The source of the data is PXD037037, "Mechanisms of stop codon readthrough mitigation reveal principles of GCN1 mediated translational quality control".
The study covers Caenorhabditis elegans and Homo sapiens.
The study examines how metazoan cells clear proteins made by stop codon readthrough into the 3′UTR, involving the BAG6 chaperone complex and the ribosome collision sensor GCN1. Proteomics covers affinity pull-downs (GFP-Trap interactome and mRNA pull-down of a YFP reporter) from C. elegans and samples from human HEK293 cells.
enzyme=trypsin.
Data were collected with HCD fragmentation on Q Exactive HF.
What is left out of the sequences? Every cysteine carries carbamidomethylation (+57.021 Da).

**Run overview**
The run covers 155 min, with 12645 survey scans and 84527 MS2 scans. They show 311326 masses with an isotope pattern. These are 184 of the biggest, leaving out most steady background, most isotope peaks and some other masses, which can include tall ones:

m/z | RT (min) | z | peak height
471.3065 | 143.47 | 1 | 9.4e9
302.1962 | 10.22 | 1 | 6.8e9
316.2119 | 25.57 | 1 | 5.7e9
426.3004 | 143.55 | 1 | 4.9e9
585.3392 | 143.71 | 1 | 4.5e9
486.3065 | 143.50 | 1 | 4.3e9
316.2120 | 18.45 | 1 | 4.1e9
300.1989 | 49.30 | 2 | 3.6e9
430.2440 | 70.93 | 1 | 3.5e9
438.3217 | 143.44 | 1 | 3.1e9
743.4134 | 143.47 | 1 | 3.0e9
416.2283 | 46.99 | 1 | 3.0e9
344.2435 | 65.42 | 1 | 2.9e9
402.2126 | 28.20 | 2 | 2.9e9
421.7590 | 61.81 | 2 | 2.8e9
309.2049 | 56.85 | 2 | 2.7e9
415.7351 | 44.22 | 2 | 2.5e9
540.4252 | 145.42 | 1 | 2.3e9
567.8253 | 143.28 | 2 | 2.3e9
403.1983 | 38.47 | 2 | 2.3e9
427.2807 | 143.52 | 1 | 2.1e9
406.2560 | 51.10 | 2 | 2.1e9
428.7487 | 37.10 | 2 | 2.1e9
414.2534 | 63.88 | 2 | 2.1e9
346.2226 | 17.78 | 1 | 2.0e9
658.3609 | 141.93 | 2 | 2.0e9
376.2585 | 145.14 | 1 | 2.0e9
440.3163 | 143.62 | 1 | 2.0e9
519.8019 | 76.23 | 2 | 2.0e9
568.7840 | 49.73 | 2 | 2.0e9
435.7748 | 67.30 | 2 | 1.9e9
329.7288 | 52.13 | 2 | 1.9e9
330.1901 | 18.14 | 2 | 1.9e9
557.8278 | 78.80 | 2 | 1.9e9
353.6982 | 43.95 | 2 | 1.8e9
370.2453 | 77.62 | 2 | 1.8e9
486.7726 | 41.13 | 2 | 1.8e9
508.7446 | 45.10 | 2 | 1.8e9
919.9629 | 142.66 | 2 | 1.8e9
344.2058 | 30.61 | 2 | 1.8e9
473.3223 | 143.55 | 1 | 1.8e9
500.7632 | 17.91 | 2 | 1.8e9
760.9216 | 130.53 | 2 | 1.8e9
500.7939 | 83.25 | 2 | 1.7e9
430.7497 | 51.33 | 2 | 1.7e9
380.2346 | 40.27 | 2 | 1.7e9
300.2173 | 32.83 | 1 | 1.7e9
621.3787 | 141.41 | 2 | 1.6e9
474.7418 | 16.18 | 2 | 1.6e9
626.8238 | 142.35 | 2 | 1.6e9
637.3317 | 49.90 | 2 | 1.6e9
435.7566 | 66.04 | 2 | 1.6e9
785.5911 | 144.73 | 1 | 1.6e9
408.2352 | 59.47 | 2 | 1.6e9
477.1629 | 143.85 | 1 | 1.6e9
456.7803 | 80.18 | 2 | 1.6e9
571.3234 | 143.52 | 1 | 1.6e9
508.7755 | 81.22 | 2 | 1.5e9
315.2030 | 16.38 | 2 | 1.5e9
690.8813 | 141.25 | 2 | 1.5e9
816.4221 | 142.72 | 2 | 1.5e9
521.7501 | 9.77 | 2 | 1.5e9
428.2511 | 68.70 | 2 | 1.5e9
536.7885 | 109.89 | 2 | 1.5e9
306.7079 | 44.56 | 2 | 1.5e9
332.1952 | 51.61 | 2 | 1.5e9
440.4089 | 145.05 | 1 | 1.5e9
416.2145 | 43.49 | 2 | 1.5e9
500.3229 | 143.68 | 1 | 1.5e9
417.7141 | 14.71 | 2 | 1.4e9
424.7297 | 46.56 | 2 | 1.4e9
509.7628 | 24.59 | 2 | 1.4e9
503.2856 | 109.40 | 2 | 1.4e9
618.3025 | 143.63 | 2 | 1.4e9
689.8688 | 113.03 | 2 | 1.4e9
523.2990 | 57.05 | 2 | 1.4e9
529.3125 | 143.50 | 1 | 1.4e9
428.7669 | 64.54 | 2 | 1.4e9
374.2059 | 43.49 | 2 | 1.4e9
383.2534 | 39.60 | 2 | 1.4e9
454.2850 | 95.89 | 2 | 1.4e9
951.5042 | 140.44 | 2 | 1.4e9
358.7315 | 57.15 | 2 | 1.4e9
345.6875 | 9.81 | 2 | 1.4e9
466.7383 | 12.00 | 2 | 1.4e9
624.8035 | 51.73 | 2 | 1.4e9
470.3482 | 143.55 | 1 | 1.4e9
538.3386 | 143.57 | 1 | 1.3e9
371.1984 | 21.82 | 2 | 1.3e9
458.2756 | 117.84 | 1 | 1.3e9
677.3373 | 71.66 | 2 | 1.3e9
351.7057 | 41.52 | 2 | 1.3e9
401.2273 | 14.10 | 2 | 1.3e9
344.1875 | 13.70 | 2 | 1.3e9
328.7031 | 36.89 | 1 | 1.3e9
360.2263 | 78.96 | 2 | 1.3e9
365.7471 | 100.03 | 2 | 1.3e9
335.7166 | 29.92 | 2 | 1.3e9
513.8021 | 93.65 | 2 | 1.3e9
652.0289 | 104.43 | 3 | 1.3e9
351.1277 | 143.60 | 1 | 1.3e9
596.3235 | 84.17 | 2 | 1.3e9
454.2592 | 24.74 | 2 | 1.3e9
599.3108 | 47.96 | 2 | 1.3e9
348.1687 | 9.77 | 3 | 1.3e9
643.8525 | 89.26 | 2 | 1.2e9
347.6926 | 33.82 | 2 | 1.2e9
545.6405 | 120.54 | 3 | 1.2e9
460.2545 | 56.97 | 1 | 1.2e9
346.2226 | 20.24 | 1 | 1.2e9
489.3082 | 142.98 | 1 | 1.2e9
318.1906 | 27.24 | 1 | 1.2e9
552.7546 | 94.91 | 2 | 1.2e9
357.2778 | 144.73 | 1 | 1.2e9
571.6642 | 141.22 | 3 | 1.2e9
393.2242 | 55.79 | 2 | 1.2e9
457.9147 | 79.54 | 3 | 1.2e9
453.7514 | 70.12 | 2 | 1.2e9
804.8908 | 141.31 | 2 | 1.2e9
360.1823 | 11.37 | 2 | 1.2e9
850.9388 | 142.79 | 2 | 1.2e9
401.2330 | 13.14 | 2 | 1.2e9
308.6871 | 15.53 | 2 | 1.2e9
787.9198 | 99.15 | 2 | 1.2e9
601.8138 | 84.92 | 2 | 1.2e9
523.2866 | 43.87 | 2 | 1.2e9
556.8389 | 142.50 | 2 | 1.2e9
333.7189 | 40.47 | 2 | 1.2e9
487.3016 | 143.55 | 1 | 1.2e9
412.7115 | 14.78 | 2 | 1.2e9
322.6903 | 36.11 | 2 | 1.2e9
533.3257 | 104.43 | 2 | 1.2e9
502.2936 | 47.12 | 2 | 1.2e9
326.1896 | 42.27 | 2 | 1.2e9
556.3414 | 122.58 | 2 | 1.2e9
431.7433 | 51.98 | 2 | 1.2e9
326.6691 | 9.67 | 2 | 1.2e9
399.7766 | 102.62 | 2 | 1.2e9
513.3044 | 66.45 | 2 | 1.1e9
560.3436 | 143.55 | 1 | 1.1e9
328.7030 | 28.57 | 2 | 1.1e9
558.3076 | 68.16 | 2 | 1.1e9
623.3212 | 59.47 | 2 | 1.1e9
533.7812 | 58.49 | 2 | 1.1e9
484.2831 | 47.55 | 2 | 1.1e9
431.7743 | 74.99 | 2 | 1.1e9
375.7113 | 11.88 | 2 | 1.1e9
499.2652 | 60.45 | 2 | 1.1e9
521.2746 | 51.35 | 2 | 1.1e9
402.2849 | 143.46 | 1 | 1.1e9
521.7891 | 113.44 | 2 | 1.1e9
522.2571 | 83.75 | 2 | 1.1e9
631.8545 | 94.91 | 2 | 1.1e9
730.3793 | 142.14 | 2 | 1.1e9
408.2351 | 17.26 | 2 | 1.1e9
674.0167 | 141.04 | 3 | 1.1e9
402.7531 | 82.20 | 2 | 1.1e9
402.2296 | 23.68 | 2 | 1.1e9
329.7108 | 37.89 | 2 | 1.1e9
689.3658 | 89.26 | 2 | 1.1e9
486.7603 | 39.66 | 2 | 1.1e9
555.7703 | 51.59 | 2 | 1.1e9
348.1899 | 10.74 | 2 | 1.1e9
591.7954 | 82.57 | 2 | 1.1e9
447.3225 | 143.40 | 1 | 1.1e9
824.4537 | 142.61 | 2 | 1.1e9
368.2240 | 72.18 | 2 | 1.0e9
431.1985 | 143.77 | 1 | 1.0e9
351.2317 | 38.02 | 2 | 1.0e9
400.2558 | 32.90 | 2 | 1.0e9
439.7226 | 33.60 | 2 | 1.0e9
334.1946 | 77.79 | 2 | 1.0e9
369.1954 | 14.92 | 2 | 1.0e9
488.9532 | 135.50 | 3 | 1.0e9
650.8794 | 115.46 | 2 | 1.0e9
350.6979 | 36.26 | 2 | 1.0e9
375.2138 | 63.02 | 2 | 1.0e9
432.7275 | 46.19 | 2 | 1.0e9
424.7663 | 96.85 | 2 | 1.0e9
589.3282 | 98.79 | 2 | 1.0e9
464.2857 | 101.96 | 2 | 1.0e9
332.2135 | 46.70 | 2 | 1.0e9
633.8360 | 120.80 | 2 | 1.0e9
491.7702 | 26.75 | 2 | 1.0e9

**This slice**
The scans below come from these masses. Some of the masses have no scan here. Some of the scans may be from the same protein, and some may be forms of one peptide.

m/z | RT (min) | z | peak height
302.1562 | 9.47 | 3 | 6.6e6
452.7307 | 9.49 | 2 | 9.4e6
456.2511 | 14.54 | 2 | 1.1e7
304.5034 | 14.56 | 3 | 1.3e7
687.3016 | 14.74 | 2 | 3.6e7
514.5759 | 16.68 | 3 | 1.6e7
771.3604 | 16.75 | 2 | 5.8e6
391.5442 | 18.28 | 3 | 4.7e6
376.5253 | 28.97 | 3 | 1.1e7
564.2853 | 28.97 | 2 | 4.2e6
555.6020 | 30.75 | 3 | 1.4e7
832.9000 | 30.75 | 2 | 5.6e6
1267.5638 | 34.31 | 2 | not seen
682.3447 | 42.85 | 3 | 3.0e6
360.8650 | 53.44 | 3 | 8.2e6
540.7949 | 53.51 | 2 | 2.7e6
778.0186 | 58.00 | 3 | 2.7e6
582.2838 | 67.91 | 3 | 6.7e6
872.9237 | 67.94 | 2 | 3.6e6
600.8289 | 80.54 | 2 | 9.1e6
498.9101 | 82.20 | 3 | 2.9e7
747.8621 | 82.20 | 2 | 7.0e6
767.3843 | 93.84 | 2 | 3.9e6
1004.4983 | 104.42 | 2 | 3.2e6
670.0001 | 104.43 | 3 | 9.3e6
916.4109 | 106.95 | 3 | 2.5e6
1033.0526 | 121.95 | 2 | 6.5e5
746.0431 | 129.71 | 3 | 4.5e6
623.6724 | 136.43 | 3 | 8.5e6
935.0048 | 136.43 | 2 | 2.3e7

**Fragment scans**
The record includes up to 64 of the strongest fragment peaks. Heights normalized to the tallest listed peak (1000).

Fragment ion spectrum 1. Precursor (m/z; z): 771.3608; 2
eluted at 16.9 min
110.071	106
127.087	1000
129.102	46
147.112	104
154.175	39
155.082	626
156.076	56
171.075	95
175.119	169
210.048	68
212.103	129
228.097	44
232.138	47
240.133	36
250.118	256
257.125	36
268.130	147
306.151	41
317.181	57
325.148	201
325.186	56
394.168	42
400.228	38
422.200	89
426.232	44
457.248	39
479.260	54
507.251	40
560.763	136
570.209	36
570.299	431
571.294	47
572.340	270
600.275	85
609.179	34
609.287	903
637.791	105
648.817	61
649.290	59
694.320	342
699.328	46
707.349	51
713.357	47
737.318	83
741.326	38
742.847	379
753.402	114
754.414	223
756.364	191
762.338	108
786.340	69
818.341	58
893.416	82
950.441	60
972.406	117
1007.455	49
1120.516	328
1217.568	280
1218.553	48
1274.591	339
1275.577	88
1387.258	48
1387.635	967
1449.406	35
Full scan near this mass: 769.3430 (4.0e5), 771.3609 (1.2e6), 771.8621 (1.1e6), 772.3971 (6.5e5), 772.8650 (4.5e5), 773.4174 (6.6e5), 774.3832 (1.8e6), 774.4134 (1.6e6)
Top candidate: GPP(ox)GPP(ox)GGHGEP(ox)GPAGR
Confidence: high
What each peak is: y1 +R at 175.119; y2 +G at 232.138; y4 +PA at 400.228; y5 +G at 457.248; y6 +P(ox) at 570.299; y7 +E at 699.328; y8 +G at 756.364; y9 +H at 893.416; y10 +G at 950.441; y11 +G at 1007.455; y12 +P(ox) at 1120.516; y12++ at 560.763; y13 +P at 1217.568; y13++ at 609.287; y14 +G at 1274.591; y14++ at 637.791; y15 +P(ox) at 1387.635; y15++ at 694.320; y16++ +P at 742.847; b2 +GP at 155.082; b3 +P(ox) at 268.130; b4 +G at 325.148; b5 +P at 422.200; b8 +P(ox)GG at 649.290; b9 +H at 786.340; b11 +GE at 972.406; y13-H2O++ at 600.275; b3-H2O at 250.118; a2 at 127.087; a3 at 240.133; precursor-H2O++ at 762.338; int(P(ox)G) at 171.075; int(P(ox)GG) at 228.097; H immonium at 110.071

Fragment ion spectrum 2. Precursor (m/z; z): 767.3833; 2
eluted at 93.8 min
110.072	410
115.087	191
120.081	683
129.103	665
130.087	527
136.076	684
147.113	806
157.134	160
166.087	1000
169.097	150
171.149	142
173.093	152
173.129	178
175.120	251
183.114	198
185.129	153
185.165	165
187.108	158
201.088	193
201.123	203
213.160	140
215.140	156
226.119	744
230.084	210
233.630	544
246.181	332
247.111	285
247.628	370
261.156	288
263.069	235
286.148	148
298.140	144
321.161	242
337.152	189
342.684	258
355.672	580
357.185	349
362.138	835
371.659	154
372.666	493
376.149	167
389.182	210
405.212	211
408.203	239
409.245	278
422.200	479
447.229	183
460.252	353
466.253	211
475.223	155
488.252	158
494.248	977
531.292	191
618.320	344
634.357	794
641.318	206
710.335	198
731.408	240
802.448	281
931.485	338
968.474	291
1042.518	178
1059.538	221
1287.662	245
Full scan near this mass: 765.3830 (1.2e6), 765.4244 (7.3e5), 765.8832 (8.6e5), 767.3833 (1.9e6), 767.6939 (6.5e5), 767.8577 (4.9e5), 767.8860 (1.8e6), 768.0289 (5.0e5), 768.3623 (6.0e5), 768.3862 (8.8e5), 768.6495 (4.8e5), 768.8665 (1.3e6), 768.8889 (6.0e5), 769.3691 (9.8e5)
Top candidate: VM(ox)DLQEALSAAQNK
Confidence: very high
What each peak is: y1 +K at 147.113; y2 +N at 261.156; y4 +AQ at 460.252; y5 +A at 531.292; y6 +S at 618.320; y7 +L at 731.408; y8 +A at 802.448; y9 +E at 931.485; y9++ at 466.253; y10 +Q at 1059.538; y12 +DL at 1287.662; b2 +VM(ox) at 247.111; b3 +D at 362.138; b4 +L at 475.223; y1-H2O at 129.103; y1-NH3 at 130.087; y10-NH3 at 1042.518; b2-CH4SO at 183.114; b3-CH4SO at 298.140; a4 at 447.229

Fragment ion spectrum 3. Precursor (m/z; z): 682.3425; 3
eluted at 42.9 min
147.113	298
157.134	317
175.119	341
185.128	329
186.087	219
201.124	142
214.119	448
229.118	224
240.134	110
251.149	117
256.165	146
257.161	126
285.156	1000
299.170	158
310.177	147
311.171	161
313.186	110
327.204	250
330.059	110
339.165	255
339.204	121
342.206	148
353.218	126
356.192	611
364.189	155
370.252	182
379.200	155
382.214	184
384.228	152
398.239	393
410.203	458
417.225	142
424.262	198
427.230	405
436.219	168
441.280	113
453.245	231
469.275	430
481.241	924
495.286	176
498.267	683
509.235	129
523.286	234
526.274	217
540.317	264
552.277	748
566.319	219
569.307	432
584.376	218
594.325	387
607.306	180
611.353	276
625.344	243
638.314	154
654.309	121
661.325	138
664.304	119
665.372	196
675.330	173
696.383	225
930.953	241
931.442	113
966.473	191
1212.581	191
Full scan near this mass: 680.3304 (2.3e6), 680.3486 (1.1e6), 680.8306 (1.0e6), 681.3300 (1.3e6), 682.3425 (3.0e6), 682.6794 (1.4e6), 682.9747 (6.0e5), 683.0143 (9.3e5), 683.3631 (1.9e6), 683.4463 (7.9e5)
Top candidate: LAEEVRQEQEHAVHVDR
Confidence: high
What each peak is: y1 +R at 175.119; y4 +HVD at 526.274; y5 +V at 625.344; y6 +A at 696.383; y7++ +H at 417.225; y15++ at 930.953; y16++ +A at 966.473; b2 +LA at 185.128; b10 at 1212.581; b11++ +H at 675.330; a2 at 157.134

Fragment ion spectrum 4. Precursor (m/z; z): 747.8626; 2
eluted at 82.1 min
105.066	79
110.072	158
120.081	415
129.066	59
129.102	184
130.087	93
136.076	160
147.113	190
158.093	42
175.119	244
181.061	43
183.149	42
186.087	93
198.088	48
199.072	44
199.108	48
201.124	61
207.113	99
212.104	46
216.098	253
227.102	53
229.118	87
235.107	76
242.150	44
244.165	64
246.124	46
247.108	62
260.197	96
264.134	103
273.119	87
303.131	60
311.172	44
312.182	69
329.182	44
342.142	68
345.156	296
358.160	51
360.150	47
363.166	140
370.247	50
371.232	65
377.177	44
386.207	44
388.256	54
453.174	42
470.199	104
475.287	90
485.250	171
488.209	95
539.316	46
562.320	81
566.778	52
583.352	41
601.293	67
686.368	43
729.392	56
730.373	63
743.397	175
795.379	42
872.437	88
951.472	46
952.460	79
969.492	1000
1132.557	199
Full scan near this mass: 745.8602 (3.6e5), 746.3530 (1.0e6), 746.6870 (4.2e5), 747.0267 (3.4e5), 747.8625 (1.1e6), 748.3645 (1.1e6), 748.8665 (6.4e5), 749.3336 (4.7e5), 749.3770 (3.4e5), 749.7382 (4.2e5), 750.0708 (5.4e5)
Top candidate: FSQYPEGFNLHR
Confidence: very high
What each peak is: y1 +R at 175.119; y2 +H at 312.182; y5 +FNL at 686.368; y6 +G at 743.397; y7 +E at 872.437; y8 +P at 969.492; y8++ at 485.250; y9 +Y at 1132.557; y9++ at 566.778; b2 +FS at 235.107; b3 +Q at 363.166; y1-NH3 at 158.093; y8-H2O at 951.472; y8-NH3 at 952.460; b3-H2O at 345.156; a2 at 207.113; int(SQ-H2O) at 198.088; int(PE-CO) at 199.108; int(SQ) at 216.098; int(PE) at 227.102; H immonium at 110.072; F immonium at 120.081; Y immonium at 136.076

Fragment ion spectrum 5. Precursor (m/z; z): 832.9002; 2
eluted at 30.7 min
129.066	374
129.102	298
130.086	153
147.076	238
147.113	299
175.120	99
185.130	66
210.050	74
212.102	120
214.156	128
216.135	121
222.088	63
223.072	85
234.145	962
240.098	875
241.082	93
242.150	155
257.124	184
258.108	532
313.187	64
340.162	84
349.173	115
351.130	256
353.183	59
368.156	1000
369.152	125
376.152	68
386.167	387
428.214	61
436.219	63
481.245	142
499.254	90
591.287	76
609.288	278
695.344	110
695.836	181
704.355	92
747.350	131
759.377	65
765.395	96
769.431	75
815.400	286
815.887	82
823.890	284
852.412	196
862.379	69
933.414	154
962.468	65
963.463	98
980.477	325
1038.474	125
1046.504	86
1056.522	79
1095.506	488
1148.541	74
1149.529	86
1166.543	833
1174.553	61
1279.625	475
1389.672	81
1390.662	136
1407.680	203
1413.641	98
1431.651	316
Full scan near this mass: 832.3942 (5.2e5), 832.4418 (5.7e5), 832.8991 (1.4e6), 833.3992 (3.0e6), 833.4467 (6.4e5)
Top candidate: EQQLADQSRPYDSK
Confidence: very high
What each peak is: y1 +K at 147.113; y2 +S at 234.145; y3 +D at 349.173; y5 +PY at 609.288; y6 +R at 765.395; y7 +S at 852.412; y8 +Q at 980.477; y9 +D at 1095.506; y10 +A at 1166.543; y11 +L at 1279.625; y12 +Q at 1407.680; y12++ at 704.355; b2 +EQ at 258.108; b3 +Q at 386.167; b4 +L at 499.254; b12 at 1431.651; y1-H2O at 129.102; y1-NH3 at 130.086; y2-H2O at 216.135; y8-H2O at 962.468; y8-NH3 at 963.463; y10-H2O at 1148.541; y10-NH3 at 1149.529; y12-H2O at 1389.672; y12-NH3 at 1390.662; y12-H2O++ at 695.344; y12-NH3++ at 695.836; y13-H2O++ at 759.377; b2-H2O at 240.098; b2-NH3 at 241.082; b3-H2O at 368.156; b4-H2O at 481.245; b12-H2O at 1413.641; precursor-H2O++ at 823.890; int(LA) at 185.130; int(QL-CO) at 214.156; int(QL) at 242.150; int(QQ) at 257.124; int(QLA) at 313.187; int(PYD) at 376.152; int(QLAD) at 428.214

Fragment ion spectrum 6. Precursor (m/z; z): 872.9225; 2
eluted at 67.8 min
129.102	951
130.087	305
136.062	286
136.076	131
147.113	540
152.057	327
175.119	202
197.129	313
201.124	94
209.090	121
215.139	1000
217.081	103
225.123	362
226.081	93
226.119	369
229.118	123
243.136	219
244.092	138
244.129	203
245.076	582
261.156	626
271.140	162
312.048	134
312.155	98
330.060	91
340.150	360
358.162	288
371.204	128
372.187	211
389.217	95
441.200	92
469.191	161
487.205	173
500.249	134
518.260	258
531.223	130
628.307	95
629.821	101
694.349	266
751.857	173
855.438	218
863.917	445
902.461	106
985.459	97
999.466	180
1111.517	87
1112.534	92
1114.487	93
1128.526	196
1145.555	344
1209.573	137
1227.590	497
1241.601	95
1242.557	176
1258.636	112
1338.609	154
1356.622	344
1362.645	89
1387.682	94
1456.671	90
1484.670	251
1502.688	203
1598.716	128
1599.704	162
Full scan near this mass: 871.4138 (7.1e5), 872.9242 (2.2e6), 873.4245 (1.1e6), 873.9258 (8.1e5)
Top candidate: ELDELNERLDEQNK
Confidence: very high
What each peak is: y1 +K at 147.113; y2 +N at 261.156; y3 +Q at 389.217; y4 +E at 518.260; y7 +RLD at 902.461; y9 +NE at 1145.555; y10 +L at 1258.636; y10++ at 629.821; y11 +E at 1387.682; y11++ at 694.349; y12 +D at 1502.688; y12++ at 751.857; b2 +EL at 243.136; b3 +D at 358.162; b4 +E at 487.205; b8 at 999.466; b8++ at 500.249; b10 +LD at 1227.590; b11 +E at 1356.622; b12 +Q at 1484.670; b13 +N at 1598.716; y1-H2O at 129.102; y1-NH3 at 130.087; y2-NH3 at 244.129; y3-H2O at 371.204; y3-NH3 at 372.187; y9-NH3 at 1128.526; y10-NH3 at 1241.601; b2-H2O at 225.123; b3-H2O at 340.150; b4-H2O at 469.191; b10-H2O at 1209.573; b11-H2O at 1338.609; a2 at 215.139; precursor-H2O++ at 863.917; int(LD-CO) at 201.124; int(DE-CO) at 217.081; int(NE-H2O) at 226.081; int(LD) at 229.118; int(NE) at 244.092; int(DE) at 245.076

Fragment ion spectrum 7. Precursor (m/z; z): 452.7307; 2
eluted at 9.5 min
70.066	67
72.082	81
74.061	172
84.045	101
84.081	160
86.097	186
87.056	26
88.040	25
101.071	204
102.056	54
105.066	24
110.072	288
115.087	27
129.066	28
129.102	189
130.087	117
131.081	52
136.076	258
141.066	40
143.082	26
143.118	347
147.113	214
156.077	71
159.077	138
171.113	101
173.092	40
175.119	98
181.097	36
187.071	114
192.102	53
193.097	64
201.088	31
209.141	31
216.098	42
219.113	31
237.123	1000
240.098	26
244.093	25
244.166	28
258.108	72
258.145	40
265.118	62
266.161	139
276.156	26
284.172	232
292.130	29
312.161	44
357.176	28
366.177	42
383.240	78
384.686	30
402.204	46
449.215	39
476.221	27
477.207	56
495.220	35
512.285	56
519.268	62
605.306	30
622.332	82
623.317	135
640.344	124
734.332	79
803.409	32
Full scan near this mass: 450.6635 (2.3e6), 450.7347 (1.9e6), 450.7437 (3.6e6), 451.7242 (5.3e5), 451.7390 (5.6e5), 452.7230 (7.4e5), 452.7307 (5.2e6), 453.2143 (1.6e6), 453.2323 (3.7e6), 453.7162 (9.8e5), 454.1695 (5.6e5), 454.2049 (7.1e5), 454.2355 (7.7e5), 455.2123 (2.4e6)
Top candidate: TYQEVHK
Confidence: very high
What each peak is: y1 +K at 147.113; y2 +H at 284.172; y3 +V at 383.240; y4 +E at 512.285; y5 +Q at 640.344; y6 +Y at 803.409; y6++ at 402.204; b2 +TY at 265.118; y1-H2O at 129.102; y1-NH3 at 130.087; y2-H2O at 266.161; y5-H2O at 622.332; y5-NH3 at 623.317; y5-NH3++ at 312.161; a1 at 74.061; a2 at 237.123; int(QE-H2O) at 240.098; int(QE) at 258.108; int(YQ) at 292.130; int(QEV) at 357.176; int(EVH) at 366.177; V immonium at 72.082; E-H2O immonium at 84.045; K-NH3 immonium at 84.081; Q immonium at 101.071; E immonium at 102.056; H immonium at 110.072; Y immonium at 136.076

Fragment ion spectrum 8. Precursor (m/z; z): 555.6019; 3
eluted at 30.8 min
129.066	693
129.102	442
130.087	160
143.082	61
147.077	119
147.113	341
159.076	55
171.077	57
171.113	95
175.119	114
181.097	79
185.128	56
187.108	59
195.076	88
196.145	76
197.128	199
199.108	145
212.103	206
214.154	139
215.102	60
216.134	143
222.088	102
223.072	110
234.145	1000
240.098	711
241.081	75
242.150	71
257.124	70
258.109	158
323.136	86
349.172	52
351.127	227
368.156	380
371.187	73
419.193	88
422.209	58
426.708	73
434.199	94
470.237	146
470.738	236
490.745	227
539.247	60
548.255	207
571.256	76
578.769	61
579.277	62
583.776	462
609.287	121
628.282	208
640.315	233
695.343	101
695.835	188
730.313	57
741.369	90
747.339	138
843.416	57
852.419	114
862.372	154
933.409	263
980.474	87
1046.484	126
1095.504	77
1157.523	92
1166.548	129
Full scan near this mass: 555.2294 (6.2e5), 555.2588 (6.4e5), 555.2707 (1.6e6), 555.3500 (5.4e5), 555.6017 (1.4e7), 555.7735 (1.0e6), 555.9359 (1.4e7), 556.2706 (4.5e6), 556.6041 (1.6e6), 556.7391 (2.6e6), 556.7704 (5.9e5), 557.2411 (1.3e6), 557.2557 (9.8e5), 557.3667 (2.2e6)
Same neutral mass as scan 5, in a different charge state and at about the same time. The peaks in common include that scan's y1, y2, y3, y5, y7, y8, y9 and y10.
Top candidate: EQQLADQSRPYDSK
Confidence: very high
What each peak is: y1 +K at 147.113; y2 +S at 234.145; y3 +D at 349.172; y5 +PY at 609.287; y7 +SR at 852.419; y7++ at 426.708; y8 +Q at 980.474; y8++ at 490.745; y9 +D at 1095.504; y9++ at 548.255; y10 +A at 1166.548; y10++ at 583.776; y11++ +L at 640.315; b2 +EQ at 258.109; y1-H2O at 129.102; y1-NH3 at 130.087; y2-H2O at 216.134; y9-H2O++ at 539.247; y12-H2O++ at 695.343; y12-NH3++ at 695.835; b2-H2O at 240.098; b2-NH3 at 241.081; b3-H2O at 368.156; int(LA) at 185.128; int(QL-CO) at 214.154; int(QL) at 242.150; int(QQ) at 257.124

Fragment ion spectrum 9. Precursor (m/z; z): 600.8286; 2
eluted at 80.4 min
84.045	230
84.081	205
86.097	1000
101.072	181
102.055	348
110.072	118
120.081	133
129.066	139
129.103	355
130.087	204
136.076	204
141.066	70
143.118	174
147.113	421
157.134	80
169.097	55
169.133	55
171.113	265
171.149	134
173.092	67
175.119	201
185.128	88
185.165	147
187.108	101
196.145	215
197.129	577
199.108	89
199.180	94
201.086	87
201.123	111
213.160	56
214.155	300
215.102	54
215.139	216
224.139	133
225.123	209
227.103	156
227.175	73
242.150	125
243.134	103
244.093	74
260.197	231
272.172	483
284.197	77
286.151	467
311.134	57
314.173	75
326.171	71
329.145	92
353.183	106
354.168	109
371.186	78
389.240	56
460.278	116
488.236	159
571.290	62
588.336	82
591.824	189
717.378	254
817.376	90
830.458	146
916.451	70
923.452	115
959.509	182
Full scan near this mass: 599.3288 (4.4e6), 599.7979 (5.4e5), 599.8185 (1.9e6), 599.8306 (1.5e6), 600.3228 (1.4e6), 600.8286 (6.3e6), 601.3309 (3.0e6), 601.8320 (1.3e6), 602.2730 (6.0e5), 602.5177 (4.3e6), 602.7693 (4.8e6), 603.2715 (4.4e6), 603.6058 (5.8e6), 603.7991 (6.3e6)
Top candidate: QLEIEQAELK
Confidence: very high
What each peak is: y1 +K at 147.113; y2 +L at 260.197; y3 +E at 389.240; y4 +A at 460.278; y5 +Q at 588.336; y6 +E at 717.378; y7 +I at 830.458; y8 +E at 959.509; b2 +QL at 242.150; y1-H2O at 129.103; y1-NH3 at 130.087; b2-H2O at 224.139; b2-NH3 at 225.123; b3-H2O at 353.183; b3-NH3 at 354.168; b8-H2O at 923.452; a1 at 101.072; a2 at 214.155; precursor-H2O++ at 591.824; int(EQA-H2O) at 311.134; int(AEL) at 314.173; int(EQA) at 329.145; E-H2O immonium at 84.045; K-NH3 immonium at 84.081; L/I immonium at 86.097; E immonium at 102.055

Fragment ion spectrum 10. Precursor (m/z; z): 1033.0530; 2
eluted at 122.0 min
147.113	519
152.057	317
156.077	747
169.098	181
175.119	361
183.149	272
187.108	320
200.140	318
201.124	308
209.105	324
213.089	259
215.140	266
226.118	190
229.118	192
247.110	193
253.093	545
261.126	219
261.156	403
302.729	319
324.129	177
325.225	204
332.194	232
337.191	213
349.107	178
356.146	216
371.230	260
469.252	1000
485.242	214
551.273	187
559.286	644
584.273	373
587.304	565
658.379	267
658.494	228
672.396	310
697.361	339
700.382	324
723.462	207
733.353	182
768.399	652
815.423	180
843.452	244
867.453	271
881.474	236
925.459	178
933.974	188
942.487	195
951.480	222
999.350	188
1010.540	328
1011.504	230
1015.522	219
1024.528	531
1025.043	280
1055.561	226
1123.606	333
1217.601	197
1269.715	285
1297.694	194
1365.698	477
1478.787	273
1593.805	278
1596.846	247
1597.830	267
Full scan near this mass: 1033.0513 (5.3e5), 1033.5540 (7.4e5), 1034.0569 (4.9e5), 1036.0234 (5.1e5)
Top candidate: KLETDINQLEIALDHANK
Confidence: very high
What each peak is: y1 +K at 147.113; y2 +N at 261.156; y3 +A at 332.194; y4 +H at 469.252; y5 +D at 584.273; y6 +L at 697.361; y7 +A at 768.399; y8 +I at 881.474; y9 +E at 1010.540; y10 +L at 1123.606; y12 +NQ at 1365.698; y13 +I at 1478.787; y14 +D at 1593.805; b3 +KLE at 371.230; b5 +TD at 587.304; b6 +I at 700.382; b8 +NQ at 942.487; b9 +L at 1055.561; b11 +EI at 1297.694; b14 +ALD at 1596.846; b15++ +H at 867.453; b8-NH3 at 925.459; b17-NH3++ at 951.480; a6 at 672.396; precursor-NH3++ at 1024.528; int(DI-CO) at 201.124; int(DI) at 229.118; int(DH) at 253.093; int(DHA) at 324.129

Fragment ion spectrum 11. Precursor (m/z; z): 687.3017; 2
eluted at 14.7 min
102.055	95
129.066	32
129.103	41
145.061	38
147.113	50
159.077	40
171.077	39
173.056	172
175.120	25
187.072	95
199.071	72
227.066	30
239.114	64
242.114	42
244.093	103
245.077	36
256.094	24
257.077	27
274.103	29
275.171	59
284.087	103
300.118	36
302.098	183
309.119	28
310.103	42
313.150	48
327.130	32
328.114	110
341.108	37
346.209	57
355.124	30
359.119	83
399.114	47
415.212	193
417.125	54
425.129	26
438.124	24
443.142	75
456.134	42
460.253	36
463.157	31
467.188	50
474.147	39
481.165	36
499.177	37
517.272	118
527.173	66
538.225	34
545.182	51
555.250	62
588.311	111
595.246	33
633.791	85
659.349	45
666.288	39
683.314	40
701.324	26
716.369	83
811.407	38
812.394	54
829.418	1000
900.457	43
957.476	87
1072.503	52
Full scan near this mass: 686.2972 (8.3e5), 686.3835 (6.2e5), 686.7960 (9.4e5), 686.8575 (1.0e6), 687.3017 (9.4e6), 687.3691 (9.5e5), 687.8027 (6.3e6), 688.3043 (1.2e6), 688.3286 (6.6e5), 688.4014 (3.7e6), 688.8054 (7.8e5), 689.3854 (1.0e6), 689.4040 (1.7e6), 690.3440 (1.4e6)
Top candidate: DGEDGAP(ox)GAAGNAGAK
Confidence: high
What each peak is: y1 +K at 147.113; y3 +GA at 275.171; y4 +A at 346.209; y5 +N at 460.253; y6 +G at 517.272; y7 +A at 588.311; y8 +A at 659.349; y9 +G at 716.369; y10 +P(ox) at 829.418; y10++ at 415.212; y11 +A at 900.457; y12 +G at 957.476; y13 +D at 1072.503; b2 +DG at 173.056; b3 +E at 302.098; b4 +D at 417.125; b5 +G at 474.147; b6 +A at 545.182; y1-H2O at 129.103; y10-NH3 at 812.394; b3-H2O at 284.087; b4-H2O at 399.114; b5-H2O at 456.134; b6-H2O at 527.173; a2 at 145.061; a3 at 274.103; int(GA) at 129.066; int(GE-CO) at 159.077; int(P(ox)G) at 171.077; int(GE) at 187.072; int(ED-H2O) at 227.066; int(GAP(ox)) at 242.114; int(DGA) at 244.093; int(ED) at 245.077; int(AP(ox)GA) at 313.150; int(GEDG) at 359.119; E immonium at 102.055

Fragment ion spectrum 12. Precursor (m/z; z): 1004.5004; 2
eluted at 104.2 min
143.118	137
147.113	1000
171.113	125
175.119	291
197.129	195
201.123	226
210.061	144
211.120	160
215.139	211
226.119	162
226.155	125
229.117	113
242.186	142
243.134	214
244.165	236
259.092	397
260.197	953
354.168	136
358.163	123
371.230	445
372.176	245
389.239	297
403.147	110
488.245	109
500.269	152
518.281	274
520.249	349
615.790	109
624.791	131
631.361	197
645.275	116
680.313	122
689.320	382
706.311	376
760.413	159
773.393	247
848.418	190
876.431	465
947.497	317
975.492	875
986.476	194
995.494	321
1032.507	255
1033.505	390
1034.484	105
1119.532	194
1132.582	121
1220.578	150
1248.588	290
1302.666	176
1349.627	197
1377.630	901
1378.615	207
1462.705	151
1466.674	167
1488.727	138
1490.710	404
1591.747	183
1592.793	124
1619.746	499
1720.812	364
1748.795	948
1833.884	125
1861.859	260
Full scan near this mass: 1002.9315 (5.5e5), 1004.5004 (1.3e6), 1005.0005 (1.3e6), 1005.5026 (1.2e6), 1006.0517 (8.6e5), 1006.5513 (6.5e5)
Top candidate: ARYEGEGLVGSEELEELK
Confidence: very high
What each peak is: y1 +K at 147.113; y2 +L at 260.197; y3 +E at 389.239; y4 +E at 518.281; y5 +L at 631.361; y6 +E at 760.413; y9 +GSE at 1033.505; y10 +V at 1132.582; y12 +GL at 1302.666; y14 +GE at 1488.727; b4 at 520.249; b6 +GE at 706.311; b8 +GL at 876.431; b9 +V at 975.492; b9++ at 488.245; b10 +G at 1032.507; b11 +S at 1119.532; b12 +E at 1248.588; b12++ at 624.791; b13 +E at 1377.630; b13++ at 689.320; b14 +L at 1490.710; b15 +E at 1619.746; b16 +E at 1748.795; b17 +L at 1861.859; y2-H2O at 242.186; y3-H2O at 371.230; y4-H2O at 500.269; b2-NH3 at 211.120; b12-H2O++ at 615.790; b13-H2O++ at 680.313; a9 at 947.497; a13 at 1349.627; a17 at 1833.884; precursor-H2O++ at 995.494; int(GL-CO) at 143.118; int(GL) at 171.113; int(EL-CO) at 215.139; int(EL) at 243.134; int(EE) at 259.092; int(EEL-H2O) at 354.168; int(EEL) at 372.176; int(GSEE) at 403.147

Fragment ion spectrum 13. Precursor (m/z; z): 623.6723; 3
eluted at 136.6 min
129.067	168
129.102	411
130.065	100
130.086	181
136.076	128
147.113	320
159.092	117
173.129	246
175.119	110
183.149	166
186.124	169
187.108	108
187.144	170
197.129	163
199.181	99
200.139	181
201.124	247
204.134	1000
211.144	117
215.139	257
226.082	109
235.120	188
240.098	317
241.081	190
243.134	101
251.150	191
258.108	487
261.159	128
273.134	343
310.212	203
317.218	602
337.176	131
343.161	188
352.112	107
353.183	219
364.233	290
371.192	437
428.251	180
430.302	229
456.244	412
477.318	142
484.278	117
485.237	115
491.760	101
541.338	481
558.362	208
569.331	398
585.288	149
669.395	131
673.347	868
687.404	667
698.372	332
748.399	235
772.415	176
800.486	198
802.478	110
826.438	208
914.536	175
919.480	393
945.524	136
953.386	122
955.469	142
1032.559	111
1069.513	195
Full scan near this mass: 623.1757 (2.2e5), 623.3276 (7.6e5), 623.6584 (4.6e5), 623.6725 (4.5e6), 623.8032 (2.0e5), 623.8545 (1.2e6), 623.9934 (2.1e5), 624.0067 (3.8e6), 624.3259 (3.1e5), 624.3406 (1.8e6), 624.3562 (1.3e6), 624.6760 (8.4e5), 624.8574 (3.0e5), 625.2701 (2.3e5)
Top candidate: LPSTGIEQENIEQIIGK
Confidence: very high
What each peak is: y1 +K at 147.113; y2 +G at 204.134; y3 +I at 317.218; y4 +I at 430.302; y5 +Q at 558.362; y6 +E at 687.404; y7 +I at 800.486; y8 +N at 914.536; b2 +LP at 211.144; b5 +STG at 456.244; b6 +I at 569.331; b7 +E at 698.372; b8 +Q at 826.438; b9 +E at 955.469; b10 +N at 1069.513; y1-H2O at 129.102; y1-NH3 at 130.086; y2-H2O at 186.124; y2-NH3 at 187.108; y5-NH3 at 541.338; y6-H2O at 669.395; a2 at 183.149; a5 at 428.251; int(IE-CO) at 215.139; int(EQ-H2O) at 240.098; int(IE) at 243.134; int(EQ) at 258.108; int(PSTG) at 343.161; int(IEQ-H2O) at 353.183; int(IEQ) at 371.192; int(IEQI) at 484.278; int(QENI) at 485.237; int(PSTGIE) at 585.288

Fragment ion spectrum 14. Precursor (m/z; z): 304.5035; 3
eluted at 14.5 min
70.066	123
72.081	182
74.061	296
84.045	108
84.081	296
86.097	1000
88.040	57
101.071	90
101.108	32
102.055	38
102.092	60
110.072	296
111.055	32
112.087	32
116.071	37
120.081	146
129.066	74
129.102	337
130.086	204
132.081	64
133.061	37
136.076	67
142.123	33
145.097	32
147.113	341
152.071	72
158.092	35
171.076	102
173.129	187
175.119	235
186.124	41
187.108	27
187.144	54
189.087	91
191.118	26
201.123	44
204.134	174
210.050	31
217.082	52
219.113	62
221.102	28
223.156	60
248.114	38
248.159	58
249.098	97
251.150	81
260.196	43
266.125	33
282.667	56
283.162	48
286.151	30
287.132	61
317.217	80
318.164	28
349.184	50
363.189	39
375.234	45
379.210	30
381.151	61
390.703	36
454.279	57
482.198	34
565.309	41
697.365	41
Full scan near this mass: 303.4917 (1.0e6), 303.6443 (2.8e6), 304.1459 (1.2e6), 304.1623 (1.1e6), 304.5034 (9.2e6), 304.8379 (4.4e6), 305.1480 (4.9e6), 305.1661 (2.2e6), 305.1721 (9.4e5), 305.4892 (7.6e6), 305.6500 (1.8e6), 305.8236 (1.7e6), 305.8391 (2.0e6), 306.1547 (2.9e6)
Top candidate: LTDQHLGK
Confidence: very high
What each peak is: y1 +K at 147.113; y1++ at 74.061; y2 +G at 204.134; y3 +L at 317.217; y4 +H at 454.279; y6 +DQ at 697.365; y6++ at 349.184; y1-H2O at 129.102; y1-NH3 at 130.086; y2-H2O at 186.124; y2-NH3 at 187.108; y5-NH3 at 565.309; y5-NH3++ at 283.162; y7-H2O++ at 390.703; a2 at 187.144; int(TD-CO) at 189.087; int(TD) at 217.082; int(HL-CO) at 223.156; int(HL) at 251.150; int(QH) at 266.125; int(QHL) at 379.210; int(DQH) at 381.151; int(TDQH) at 482.198; Q-NH3 immonium at 84.045; K-NH3 immonium at 84.081; L/I immonium at 86.097; D immonium at 88.040; Q immonium at 101.071; K immonium at 101.108; H immonium at 110.072

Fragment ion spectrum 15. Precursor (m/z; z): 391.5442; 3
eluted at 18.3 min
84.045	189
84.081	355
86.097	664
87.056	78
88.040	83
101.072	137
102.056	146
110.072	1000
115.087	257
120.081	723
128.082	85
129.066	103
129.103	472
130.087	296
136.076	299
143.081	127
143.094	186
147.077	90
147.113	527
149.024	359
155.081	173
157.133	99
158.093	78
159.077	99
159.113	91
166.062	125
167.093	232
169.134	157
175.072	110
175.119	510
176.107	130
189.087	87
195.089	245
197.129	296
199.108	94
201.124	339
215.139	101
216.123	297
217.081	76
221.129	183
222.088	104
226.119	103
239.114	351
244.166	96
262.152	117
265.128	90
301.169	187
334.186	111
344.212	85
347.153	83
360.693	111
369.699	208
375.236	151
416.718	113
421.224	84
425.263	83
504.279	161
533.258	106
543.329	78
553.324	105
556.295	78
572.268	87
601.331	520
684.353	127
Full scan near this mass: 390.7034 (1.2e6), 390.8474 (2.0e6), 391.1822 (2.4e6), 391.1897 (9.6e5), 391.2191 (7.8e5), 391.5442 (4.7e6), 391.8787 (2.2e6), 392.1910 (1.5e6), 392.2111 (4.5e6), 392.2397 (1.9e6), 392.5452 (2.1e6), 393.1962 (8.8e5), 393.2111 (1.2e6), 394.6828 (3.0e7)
Top candidate: THPVHPELSR
Confidence: very high
What each peak is: y1 +R at 175.119; y2 +S at 262.152; y3 +L at 375.236; y4 +E at 504.279; y5 +P at 601.331; y5++ at 301.169; y6++ +H at 369.699; b2 +TH at 239.114; y1-NH3 at 158.093; y6-H2O++ at 360.693; int(HPV) at 334.186; E-H2O immonium at 84.045; L/I immonium at 86.097; E immonium at 102.056; H immonium at 110.072

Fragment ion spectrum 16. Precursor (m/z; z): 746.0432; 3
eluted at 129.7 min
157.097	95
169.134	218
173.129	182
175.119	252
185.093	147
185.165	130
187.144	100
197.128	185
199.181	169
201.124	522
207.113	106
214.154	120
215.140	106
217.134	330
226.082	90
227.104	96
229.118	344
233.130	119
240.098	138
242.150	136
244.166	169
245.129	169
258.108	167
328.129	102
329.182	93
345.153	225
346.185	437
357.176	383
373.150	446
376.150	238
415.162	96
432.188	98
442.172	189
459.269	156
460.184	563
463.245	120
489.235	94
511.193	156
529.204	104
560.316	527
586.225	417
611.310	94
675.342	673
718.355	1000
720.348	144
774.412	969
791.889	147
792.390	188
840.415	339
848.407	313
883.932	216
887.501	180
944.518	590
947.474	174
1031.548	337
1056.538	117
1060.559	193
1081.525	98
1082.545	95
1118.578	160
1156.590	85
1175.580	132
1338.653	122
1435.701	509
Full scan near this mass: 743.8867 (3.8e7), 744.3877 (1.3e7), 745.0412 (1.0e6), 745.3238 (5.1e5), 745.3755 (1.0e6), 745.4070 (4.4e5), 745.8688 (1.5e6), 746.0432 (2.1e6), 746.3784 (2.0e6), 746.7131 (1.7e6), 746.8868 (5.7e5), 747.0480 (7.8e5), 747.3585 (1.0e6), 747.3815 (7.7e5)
Top candidate: VEQLSPFPYDLVQQECRK
Confidence: very high
What each peak is: y3 +CRK at 463.245; y5 +QE at 720.348; y6 +Q at 848.407; y7 +V at 947.474; y8 +L at 1060.559; y9 +D at 1175.580; y10 +Y at 1338.653; y11 +P at 1435.701; y11++ at 718.355; y12++ +F at 791.889; y13++ +P at 840.415; y14++ +S at 883.932; b2 +VE at 229.118; b3 +Q at 357.176; a2 at 201.124; a3 at 329.182; int(PYD) at 376.150; int(PYDL) at 489.235; y12++ isotope at 792.390

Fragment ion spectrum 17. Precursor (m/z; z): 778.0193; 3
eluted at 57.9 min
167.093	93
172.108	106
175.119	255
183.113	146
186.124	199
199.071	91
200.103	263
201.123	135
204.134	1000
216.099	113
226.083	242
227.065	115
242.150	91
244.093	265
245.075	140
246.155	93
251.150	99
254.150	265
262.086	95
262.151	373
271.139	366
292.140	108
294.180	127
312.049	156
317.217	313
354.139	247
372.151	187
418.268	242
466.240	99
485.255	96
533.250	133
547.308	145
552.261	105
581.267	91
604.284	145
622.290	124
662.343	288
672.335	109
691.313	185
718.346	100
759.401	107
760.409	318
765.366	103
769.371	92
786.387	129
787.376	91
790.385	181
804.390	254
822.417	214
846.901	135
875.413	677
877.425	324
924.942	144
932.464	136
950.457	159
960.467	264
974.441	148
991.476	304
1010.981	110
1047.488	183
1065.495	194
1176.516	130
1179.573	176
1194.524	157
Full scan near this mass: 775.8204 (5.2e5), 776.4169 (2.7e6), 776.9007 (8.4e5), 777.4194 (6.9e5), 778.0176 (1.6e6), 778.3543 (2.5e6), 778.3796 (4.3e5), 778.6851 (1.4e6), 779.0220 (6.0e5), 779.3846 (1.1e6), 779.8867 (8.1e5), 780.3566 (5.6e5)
Top candidate: ENQIHSLQDEM(ox)NSQDETIGK
Confidence: very high
What each peak is: y2 +GK at 204.134; y3 +I at 317.217; y4 +T at 418.268; y5 +E at 547.308; y6 +D at 662.343; y7 +Q at 790.385; y8 +S at 877.425; y9 +N at 991.476; b2 +EN at 244.093; b3 +Q at 372.151; b5 +IH at 622.290; b7 +SL at 822.417; b8 +Q at 950.457; b9 +D at 1065.495; b9++ at 533.250; b10 +E at 1194.524; y2-H2O at 186.124; y4-NH3++ at 201.123; y9-NH3 at 974.441; b2-H2O at 226.083; b2-NH3 at 227.065; b3-H2O at 354.139; b5-H2O at 604.284; b6-H2O at 691.313; b7-H2O at 804.390; b8-H2O at 932.464; b9-H2O at 1047.488; b10-H2O at 1176.516; a2 at 216.099; int(QI) at 242.150; int(DE) at 245.075; int(IH) at 251.150; int(M(ox)N) at 262.086; int(QIHS) at 466.240

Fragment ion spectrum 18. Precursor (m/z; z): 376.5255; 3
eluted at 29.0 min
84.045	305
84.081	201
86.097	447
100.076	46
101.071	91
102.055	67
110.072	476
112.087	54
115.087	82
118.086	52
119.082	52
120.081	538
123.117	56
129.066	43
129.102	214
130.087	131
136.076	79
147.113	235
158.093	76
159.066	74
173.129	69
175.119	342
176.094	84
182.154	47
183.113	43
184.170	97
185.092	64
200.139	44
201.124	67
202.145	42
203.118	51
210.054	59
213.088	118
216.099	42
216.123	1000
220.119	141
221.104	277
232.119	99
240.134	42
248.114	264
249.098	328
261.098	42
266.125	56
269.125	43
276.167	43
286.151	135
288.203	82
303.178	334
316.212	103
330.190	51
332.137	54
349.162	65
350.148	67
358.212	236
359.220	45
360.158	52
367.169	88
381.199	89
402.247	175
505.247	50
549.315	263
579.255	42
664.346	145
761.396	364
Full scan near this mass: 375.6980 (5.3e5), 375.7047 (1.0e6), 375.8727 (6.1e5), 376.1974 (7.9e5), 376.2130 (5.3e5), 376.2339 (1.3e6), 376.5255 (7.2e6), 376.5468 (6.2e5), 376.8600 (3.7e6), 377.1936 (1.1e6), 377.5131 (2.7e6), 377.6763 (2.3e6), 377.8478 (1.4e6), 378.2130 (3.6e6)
Top candidate: TQHPDFVQR
Confidence: very high
What each peak is: y1 +R at 175.119; y2 +Q at 303.178; y3 +V at 402.247; y4 +F at 549.315; y5 +D at 664.346; y6 +P at 761.396; y6++ at 381.199; b3 +TQH at 367.169; b5 +PD at 579.255; y1-NH3 at 158.093; y2-NH3 at 286.151; y8-NH3++ at 505.247; b2-NH3 at 213.088; b3-H2O at 349.162; b3-NH3 at 350.148; int(PDF) at 360.158; Q-NH3 immonium at 84.045; Q immonium at 101.071; H immonium at 110.072; R-NH3 immonium at 112.087; F immonium at 120.081

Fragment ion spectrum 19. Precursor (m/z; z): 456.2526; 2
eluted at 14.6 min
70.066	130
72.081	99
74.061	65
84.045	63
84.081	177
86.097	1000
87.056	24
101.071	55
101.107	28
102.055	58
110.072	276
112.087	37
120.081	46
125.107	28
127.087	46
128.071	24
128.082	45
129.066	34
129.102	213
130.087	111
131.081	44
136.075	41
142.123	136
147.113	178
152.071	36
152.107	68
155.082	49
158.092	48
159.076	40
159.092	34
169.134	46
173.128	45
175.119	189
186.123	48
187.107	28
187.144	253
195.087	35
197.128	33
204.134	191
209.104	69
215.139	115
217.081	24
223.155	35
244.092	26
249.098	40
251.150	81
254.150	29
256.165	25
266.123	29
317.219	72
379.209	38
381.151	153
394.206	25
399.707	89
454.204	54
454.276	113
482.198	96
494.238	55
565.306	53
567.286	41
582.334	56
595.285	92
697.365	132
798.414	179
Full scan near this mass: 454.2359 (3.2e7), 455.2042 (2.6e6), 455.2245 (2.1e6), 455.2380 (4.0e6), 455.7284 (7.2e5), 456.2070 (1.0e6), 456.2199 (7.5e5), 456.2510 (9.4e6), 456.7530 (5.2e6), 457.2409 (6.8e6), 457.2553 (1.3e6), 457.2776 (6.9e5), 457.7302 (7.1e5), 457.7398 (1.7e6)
The same neutral mass as scan 14, in a different charge state and at about the same time. Recurring here: that scan's y1, y2, y3, y4 and y6.
Top candidate: LTDQHLGK
Confidence: very high
What each peak is: y1 +K at 147.113; y2 +G at 204.134; y3 +L at 317.219; y4 +H at 454.276; y5 +Q at 582.334; y6 +D at 697.365; y7 +T at 798.414; y7++ at 399.707; b2 +LT at 215.139; b5 +DQH at 595.285; y1-H2O at 129.102; y1-NH3 at 130.087; y2-H2O at 186.123; y2-NH3 at 187.107; y5-NH3 at 565.306; b2-H2O at 197.128; a2 at 187.144; a5 at 567.286; int(TD) at 217.081; int(HL-CO) at 223.155; int(DQ) at 244.092; int(HL) at 251.150; int(QH) at 266.123; int(QHL) at 379.209; int(DQH) at 381.151; int(TDQH) at 482.198; int(DQHL) at 494.238; T immonium at 74.061; Q-NH3 immonium at 84.045; K-NH3 immonium at 84.081; L/I immonium at 86.097; Q immonium at 101.071; K immonium at 101.107; H immonium at 110.072

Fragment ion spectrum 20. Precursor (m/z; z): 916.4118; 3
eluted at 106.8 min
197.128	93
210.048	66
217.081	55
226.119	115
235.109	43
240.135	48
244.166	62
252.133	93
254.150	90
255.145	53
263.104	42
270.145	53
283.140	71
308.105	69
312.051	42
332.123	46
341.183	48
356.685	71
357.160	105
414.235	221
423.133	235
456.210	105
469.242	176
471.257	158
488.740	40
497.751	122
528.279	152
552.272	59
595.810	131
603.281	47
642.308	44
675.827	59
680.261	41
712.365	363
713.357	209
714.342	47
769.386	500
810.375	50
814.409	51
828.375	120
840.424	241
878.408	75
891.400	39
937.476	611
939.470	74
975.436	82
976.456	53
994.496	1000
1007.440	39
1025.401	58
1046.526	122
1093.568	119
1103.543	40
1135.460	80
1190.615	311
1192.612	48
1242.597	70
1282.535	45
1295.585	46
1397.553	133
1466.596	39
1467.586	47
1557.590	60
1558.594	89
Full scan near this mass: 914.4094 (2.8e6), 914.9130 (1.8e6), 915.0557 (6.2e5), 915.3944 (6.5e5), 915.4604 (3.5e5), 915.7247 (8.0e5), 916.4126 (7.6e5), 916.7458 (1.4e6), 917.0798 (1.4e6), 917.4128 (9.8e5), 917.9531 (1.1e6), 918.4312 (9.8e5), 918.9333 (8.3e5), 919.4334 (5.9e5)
Top candidate: DEKPTAADFCFDCPVGPAGP(ox)AGGP(ox)GPK
Confidence: moderate
What each peak is: y2 +PK at 244.166; y4 +P(ox)G at 414.235; y5 +G at 471.257; y6 +G at 528.279; y8 +P(ox)A at 712.365; y8++ at 356.685; y9 +G at 769.386; y10 +A at 840.424; y11 +P at 937.476; y11++ at 469.242; y12 +G at 994.496; y12++ at 497.751; y13 +V at 1093.568; y14 +P at 1190.615; y14++ at 595.810; y15++ +C at 675.827; b6 at 642.308; b7 +A at 713.357; b8 +D at 828.375; b9 +F at 975.436; b10 +C at 1135.460; b11 +F at 1282.535; b12 +D at 1397.553; b13 +C at 1557.590; b8-H2O at 810.375; a2 at 217.081; int(PV) at 197.128; int(GPA) at 226.119; int(DF-CO) at 235.109; int(PTA-H2O) at 252.133; int(PVG) at 254.150; int(DF) at 263.104; int(PTA) at 270.145; int(GPAG) at 283.140; int(FC) at 308.105; int(PTAA) at 341.183; int(CPV) at 357.160; int(DFC) at 423.133; int(PTAAD) at 456.210; int(PTAADF) at 603.281; b13 isotope at 1558.594

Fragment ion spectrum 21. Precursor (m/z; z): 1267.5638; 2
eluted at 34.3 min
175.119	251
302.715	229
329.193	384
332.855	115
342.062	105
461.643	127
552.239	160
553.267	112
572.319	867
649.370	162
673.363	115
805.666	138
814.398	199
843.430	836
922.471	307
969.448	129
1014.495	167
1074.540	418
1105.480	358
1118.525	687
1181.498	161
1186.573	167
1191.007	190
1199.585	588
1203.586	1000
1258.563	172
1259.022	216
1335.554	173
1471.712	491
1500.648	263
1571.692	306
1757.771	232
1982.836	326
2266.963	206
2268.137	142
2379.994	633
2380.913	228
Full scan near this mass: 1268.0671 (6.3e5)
Top candidate: GPP(ox)GP(ox)GGPQGEAGEDGGAGNP(ox)GTP(ox)GQVR
Confidence: very low
What each peak is: y1 +R at 175.119; y5 at 572.319; y6 +T at 673.363; y8 +P(ox)G at 843.430; y10 +GN at 1014.495; y13 +GGA at 1199.585; y16 +GED at 1500.648; y17 +A at 1571.692; y19 +GE at 1757.771; y24++ at 1105.480; y25 +G at 2266.963; y26 +P(ox) at 2379.994; b7 at 552.239; b15 at 1335.554; y26-H2O++ at 1181.498; precursor-H2O++ at 1258.563; precursor-NH3++ at 1259.022

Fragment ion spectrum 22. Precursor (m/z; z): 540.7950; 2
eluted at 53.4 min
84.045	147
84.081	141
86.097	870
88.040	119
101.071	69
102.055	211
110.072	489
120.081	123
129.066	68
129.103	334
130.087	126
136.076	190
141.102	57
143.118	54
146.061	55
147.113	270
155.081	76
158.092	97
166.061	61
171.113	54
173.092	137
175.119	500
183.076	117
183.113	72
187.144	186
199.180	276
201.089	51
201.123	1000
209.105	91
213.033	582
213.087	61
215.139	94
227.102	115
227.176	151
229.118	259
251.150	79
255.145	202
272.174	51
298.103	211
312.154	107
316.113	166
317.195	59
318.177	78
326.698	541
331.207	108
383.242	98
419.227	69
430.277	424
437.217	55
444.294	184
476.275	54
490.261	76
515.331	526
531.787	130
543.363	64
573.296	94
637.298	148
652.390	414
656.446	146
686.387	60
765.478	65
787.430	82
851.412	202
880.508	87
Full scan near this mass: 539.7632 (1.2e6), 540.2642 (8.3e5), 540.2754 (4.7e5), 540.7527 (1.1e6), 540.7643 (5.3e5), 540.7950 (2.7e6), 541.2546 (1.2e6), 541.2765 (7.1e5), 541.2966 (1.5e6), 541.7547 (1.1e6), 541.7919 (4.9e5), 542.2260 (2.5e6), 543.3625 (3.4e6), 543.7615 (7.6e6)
Top candidate: EADIHALGVR
Confidence: very high
What each peak is: y1 +R at 175.119; y3 +GV at 331.207; y4 +L at 444.294; y5 +A at 515.331; y6 +H at 652.390; y6++ at 326.698; y7 +I at 765.478; y7++ at 383.242; y8 +D at 880.508; y9++ +A at 476.275; b2 +EA at 201.089; b3 +D at 316.113; b6 +IHA at 637.298; y1-NH3 at 158.092; b2-H2O at 183.076; b3-H2O at 298.103; a1 at 102.055; a2 at 173.092; precursor-H2O++ at 531.787; int(LG-CO) at 143.118; int(LG) at 171.113; int(DI-CO) at 201.123; int(HA) at 209.105; int(DI) at 229.118; int(IH) at 251.150; int(ADIH) at 437.217; E-H2O immonium at 84.045; L/I immonium at 86.097; D immonium at 88.040; H immonium at 110.072

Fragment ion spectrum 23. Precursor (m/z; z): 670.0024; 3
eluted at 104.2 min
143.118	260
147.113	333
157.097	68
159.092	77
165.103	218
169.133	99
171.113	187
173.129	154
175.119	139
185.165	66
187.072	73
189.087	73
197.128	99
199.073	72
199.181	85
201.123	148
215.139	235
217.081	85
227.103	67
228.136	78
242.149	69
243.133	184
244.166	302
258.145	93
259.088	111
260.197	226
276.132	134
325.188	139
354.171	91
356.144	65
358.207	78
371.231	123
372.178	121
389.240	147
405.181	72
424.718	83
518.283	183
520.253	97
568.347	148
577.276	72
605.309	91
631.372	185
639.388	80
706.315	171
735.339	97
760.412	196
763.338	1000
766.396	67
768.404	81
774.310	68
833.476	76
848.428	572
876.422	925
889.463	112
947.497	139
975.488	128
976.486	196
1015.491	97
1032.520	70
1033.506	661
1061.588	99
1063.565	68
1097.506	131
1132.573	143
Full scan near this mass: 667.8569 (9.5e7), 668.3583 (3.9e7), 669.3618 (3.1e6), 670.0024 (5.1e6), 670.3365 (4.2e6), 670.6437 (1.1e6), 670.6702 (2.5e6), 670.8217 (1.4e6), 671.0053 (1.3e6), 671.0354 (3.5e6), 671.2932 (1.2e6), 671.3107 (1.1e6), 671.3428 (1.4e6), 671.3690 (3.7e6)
Same neutral mass as scan 12, at another charge and at about the same time. Shared peaks include that scan's y1, y2, y3, y4, y5, y6, y9 and y10.
Top candidate: ARYEGEGLVGSEELEELK
Confidence: very high
What each peak is: y1 +K at 147.113; y2 +L at 260.197; y3 +E at 389.240; y4 +E at 518.283; y5 +L at 631.372; y6 +E at 760.412; y8 +SE at 976.486; y9 +G at 1033.506; y10 +V at 1132.573; b4 at 520.253; b5 +G at 577.276; b6 +E at 706.315; b7 +G at 763.338; b8 +L at 876.422; b9 +V at 975.488; b10 +G at 1032.520; y3-H2O at 371.231; b10-NH3 at 1015.491; a7 at 735.339; a8 at 848.428; a9 at 947.497; int(GL-CO) at 143.118; int(VG) at 157.097; int(GL) at 171.113; int(EG) at 187.072; int(SE-CO) at 189.087; int(SE-H2O) at 199.073; int(EL-CO) at 215.139; int(SE) at 217.081; int(EL) at 243.133; int(EEL) at 372.178

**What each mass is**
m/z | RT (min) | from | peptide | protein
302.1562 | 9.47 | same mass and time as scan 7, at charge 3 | TYQEVHK | myo-1
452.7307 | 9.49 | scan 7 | TYQEVHK | myo-1
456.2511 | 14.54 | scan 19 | LTDQHLGK | myo-1
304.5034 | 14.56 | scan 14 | LTDQHLGK | myo-1
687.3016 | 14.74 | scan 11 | DGEDGAP(ox)GAAGNAGAK | col-20
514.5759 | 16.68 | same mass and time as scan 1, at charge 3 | GPP(ox)GPP(ox)GGHGEP(ox)GPAGR | col-20
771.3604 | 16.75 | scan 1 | GPP(ox)GPP(ox)GGHGEP(ox)GPAGR | col-20
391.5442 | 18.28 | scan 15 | THPVHPELSR | mcm-6
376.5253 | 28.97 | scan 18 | TQHPDFVQR | myo-1
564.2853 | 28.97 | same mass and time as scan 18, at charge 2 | TQHPDFVQR | myo-1
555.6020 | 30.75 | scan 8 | EQQLADQSRPYDSK | myo-1
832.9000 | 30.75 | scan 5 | EQQLADQSRPYDSK | myo-1
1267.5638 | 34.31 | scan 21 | GPP(ox)GP(ox)GGPQGEAGEDGGAGNP(ox)GTP(ox)GQVR (only a guess) | col-20, if the peptide is right
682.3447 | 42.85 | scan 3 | LAEEVRQEQEHAVHVDR | myo-1
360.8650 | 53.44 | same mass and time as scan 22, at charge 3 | EADIHALGVR | myo-1
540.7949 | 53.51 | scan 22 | EADIHALGVR | myo-1
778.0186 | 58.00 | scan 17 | ENQIHSLQDEM(ox)NSQDETIGK | myo-1
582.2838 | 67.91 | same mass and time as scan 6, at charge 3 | ELDELNERLDEQNK | myo-1
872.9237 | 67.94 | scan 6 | ELDELNERLDEQNK | myo-1
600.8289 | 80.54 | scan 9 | QLEIEQAELK | myo-1
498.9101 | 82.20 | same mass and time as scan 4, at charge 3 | FSQYPEGFNLHR | ogdh-1
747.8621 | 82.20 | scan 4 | FSQYPEGFNLHR | ogdh-1
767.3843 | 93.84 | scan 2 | VM(ox)DLQEALSAAQNK | myo-1
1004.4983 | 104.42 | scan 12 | ARYEGEGLVGSEELEELK | myo-1
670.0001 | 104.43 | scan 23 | ARYEGEGLVGSEELEELK | myo-1
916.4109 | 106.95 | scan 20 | DEKPTAADFCFDCPVGPAGP(ox)AGGP(ox)GPK (uncertain) | col-20, if the peptide is right
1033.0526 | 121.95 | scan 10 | KLETDINQLEIALDHANK | myo-1
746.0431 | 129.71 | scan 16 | VEQLSPFPYDLVQQECRK | ogdh-1
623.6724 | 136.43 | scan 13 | LPSTGIEQENIEQIIGK | ogdh-1
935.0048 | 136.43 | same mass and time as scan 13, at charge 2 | LPSTGIEQENIEQIIGK | ogdh-1

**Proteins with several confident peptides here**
- Scans 1 and 11: 2 peptides of Nematode cuticle collagen N-terminal domain-containing protein (col-20, P91249). These scans cover residues 159-175 and 258-273 of its 288 residues. Scans 20 and 21 may belong here too.
- Scans 2, 3, 5, 6, 7, 8, 9, 10, 12, 14, 17, 18, 19, 22 and 23: 12 peptides of Myosin-1 (myo-1, P02567). These scans cover residues 19-32, 551-558, 718-726, 979-998, 1091-1100, 1149-1162, 1380-1397, 1404-1417, 1529-1535, 1624-1641, 1708-1717 and 1772-1788 of its 1938 residues.
- Scans 4, 13 and 16: 3 peptides of 2-oxoglutarate dehydrogenase, mitochondrial (ogdh-1, O61199). These scans cover residues 605-633 and 932-949 of its 1029 residues.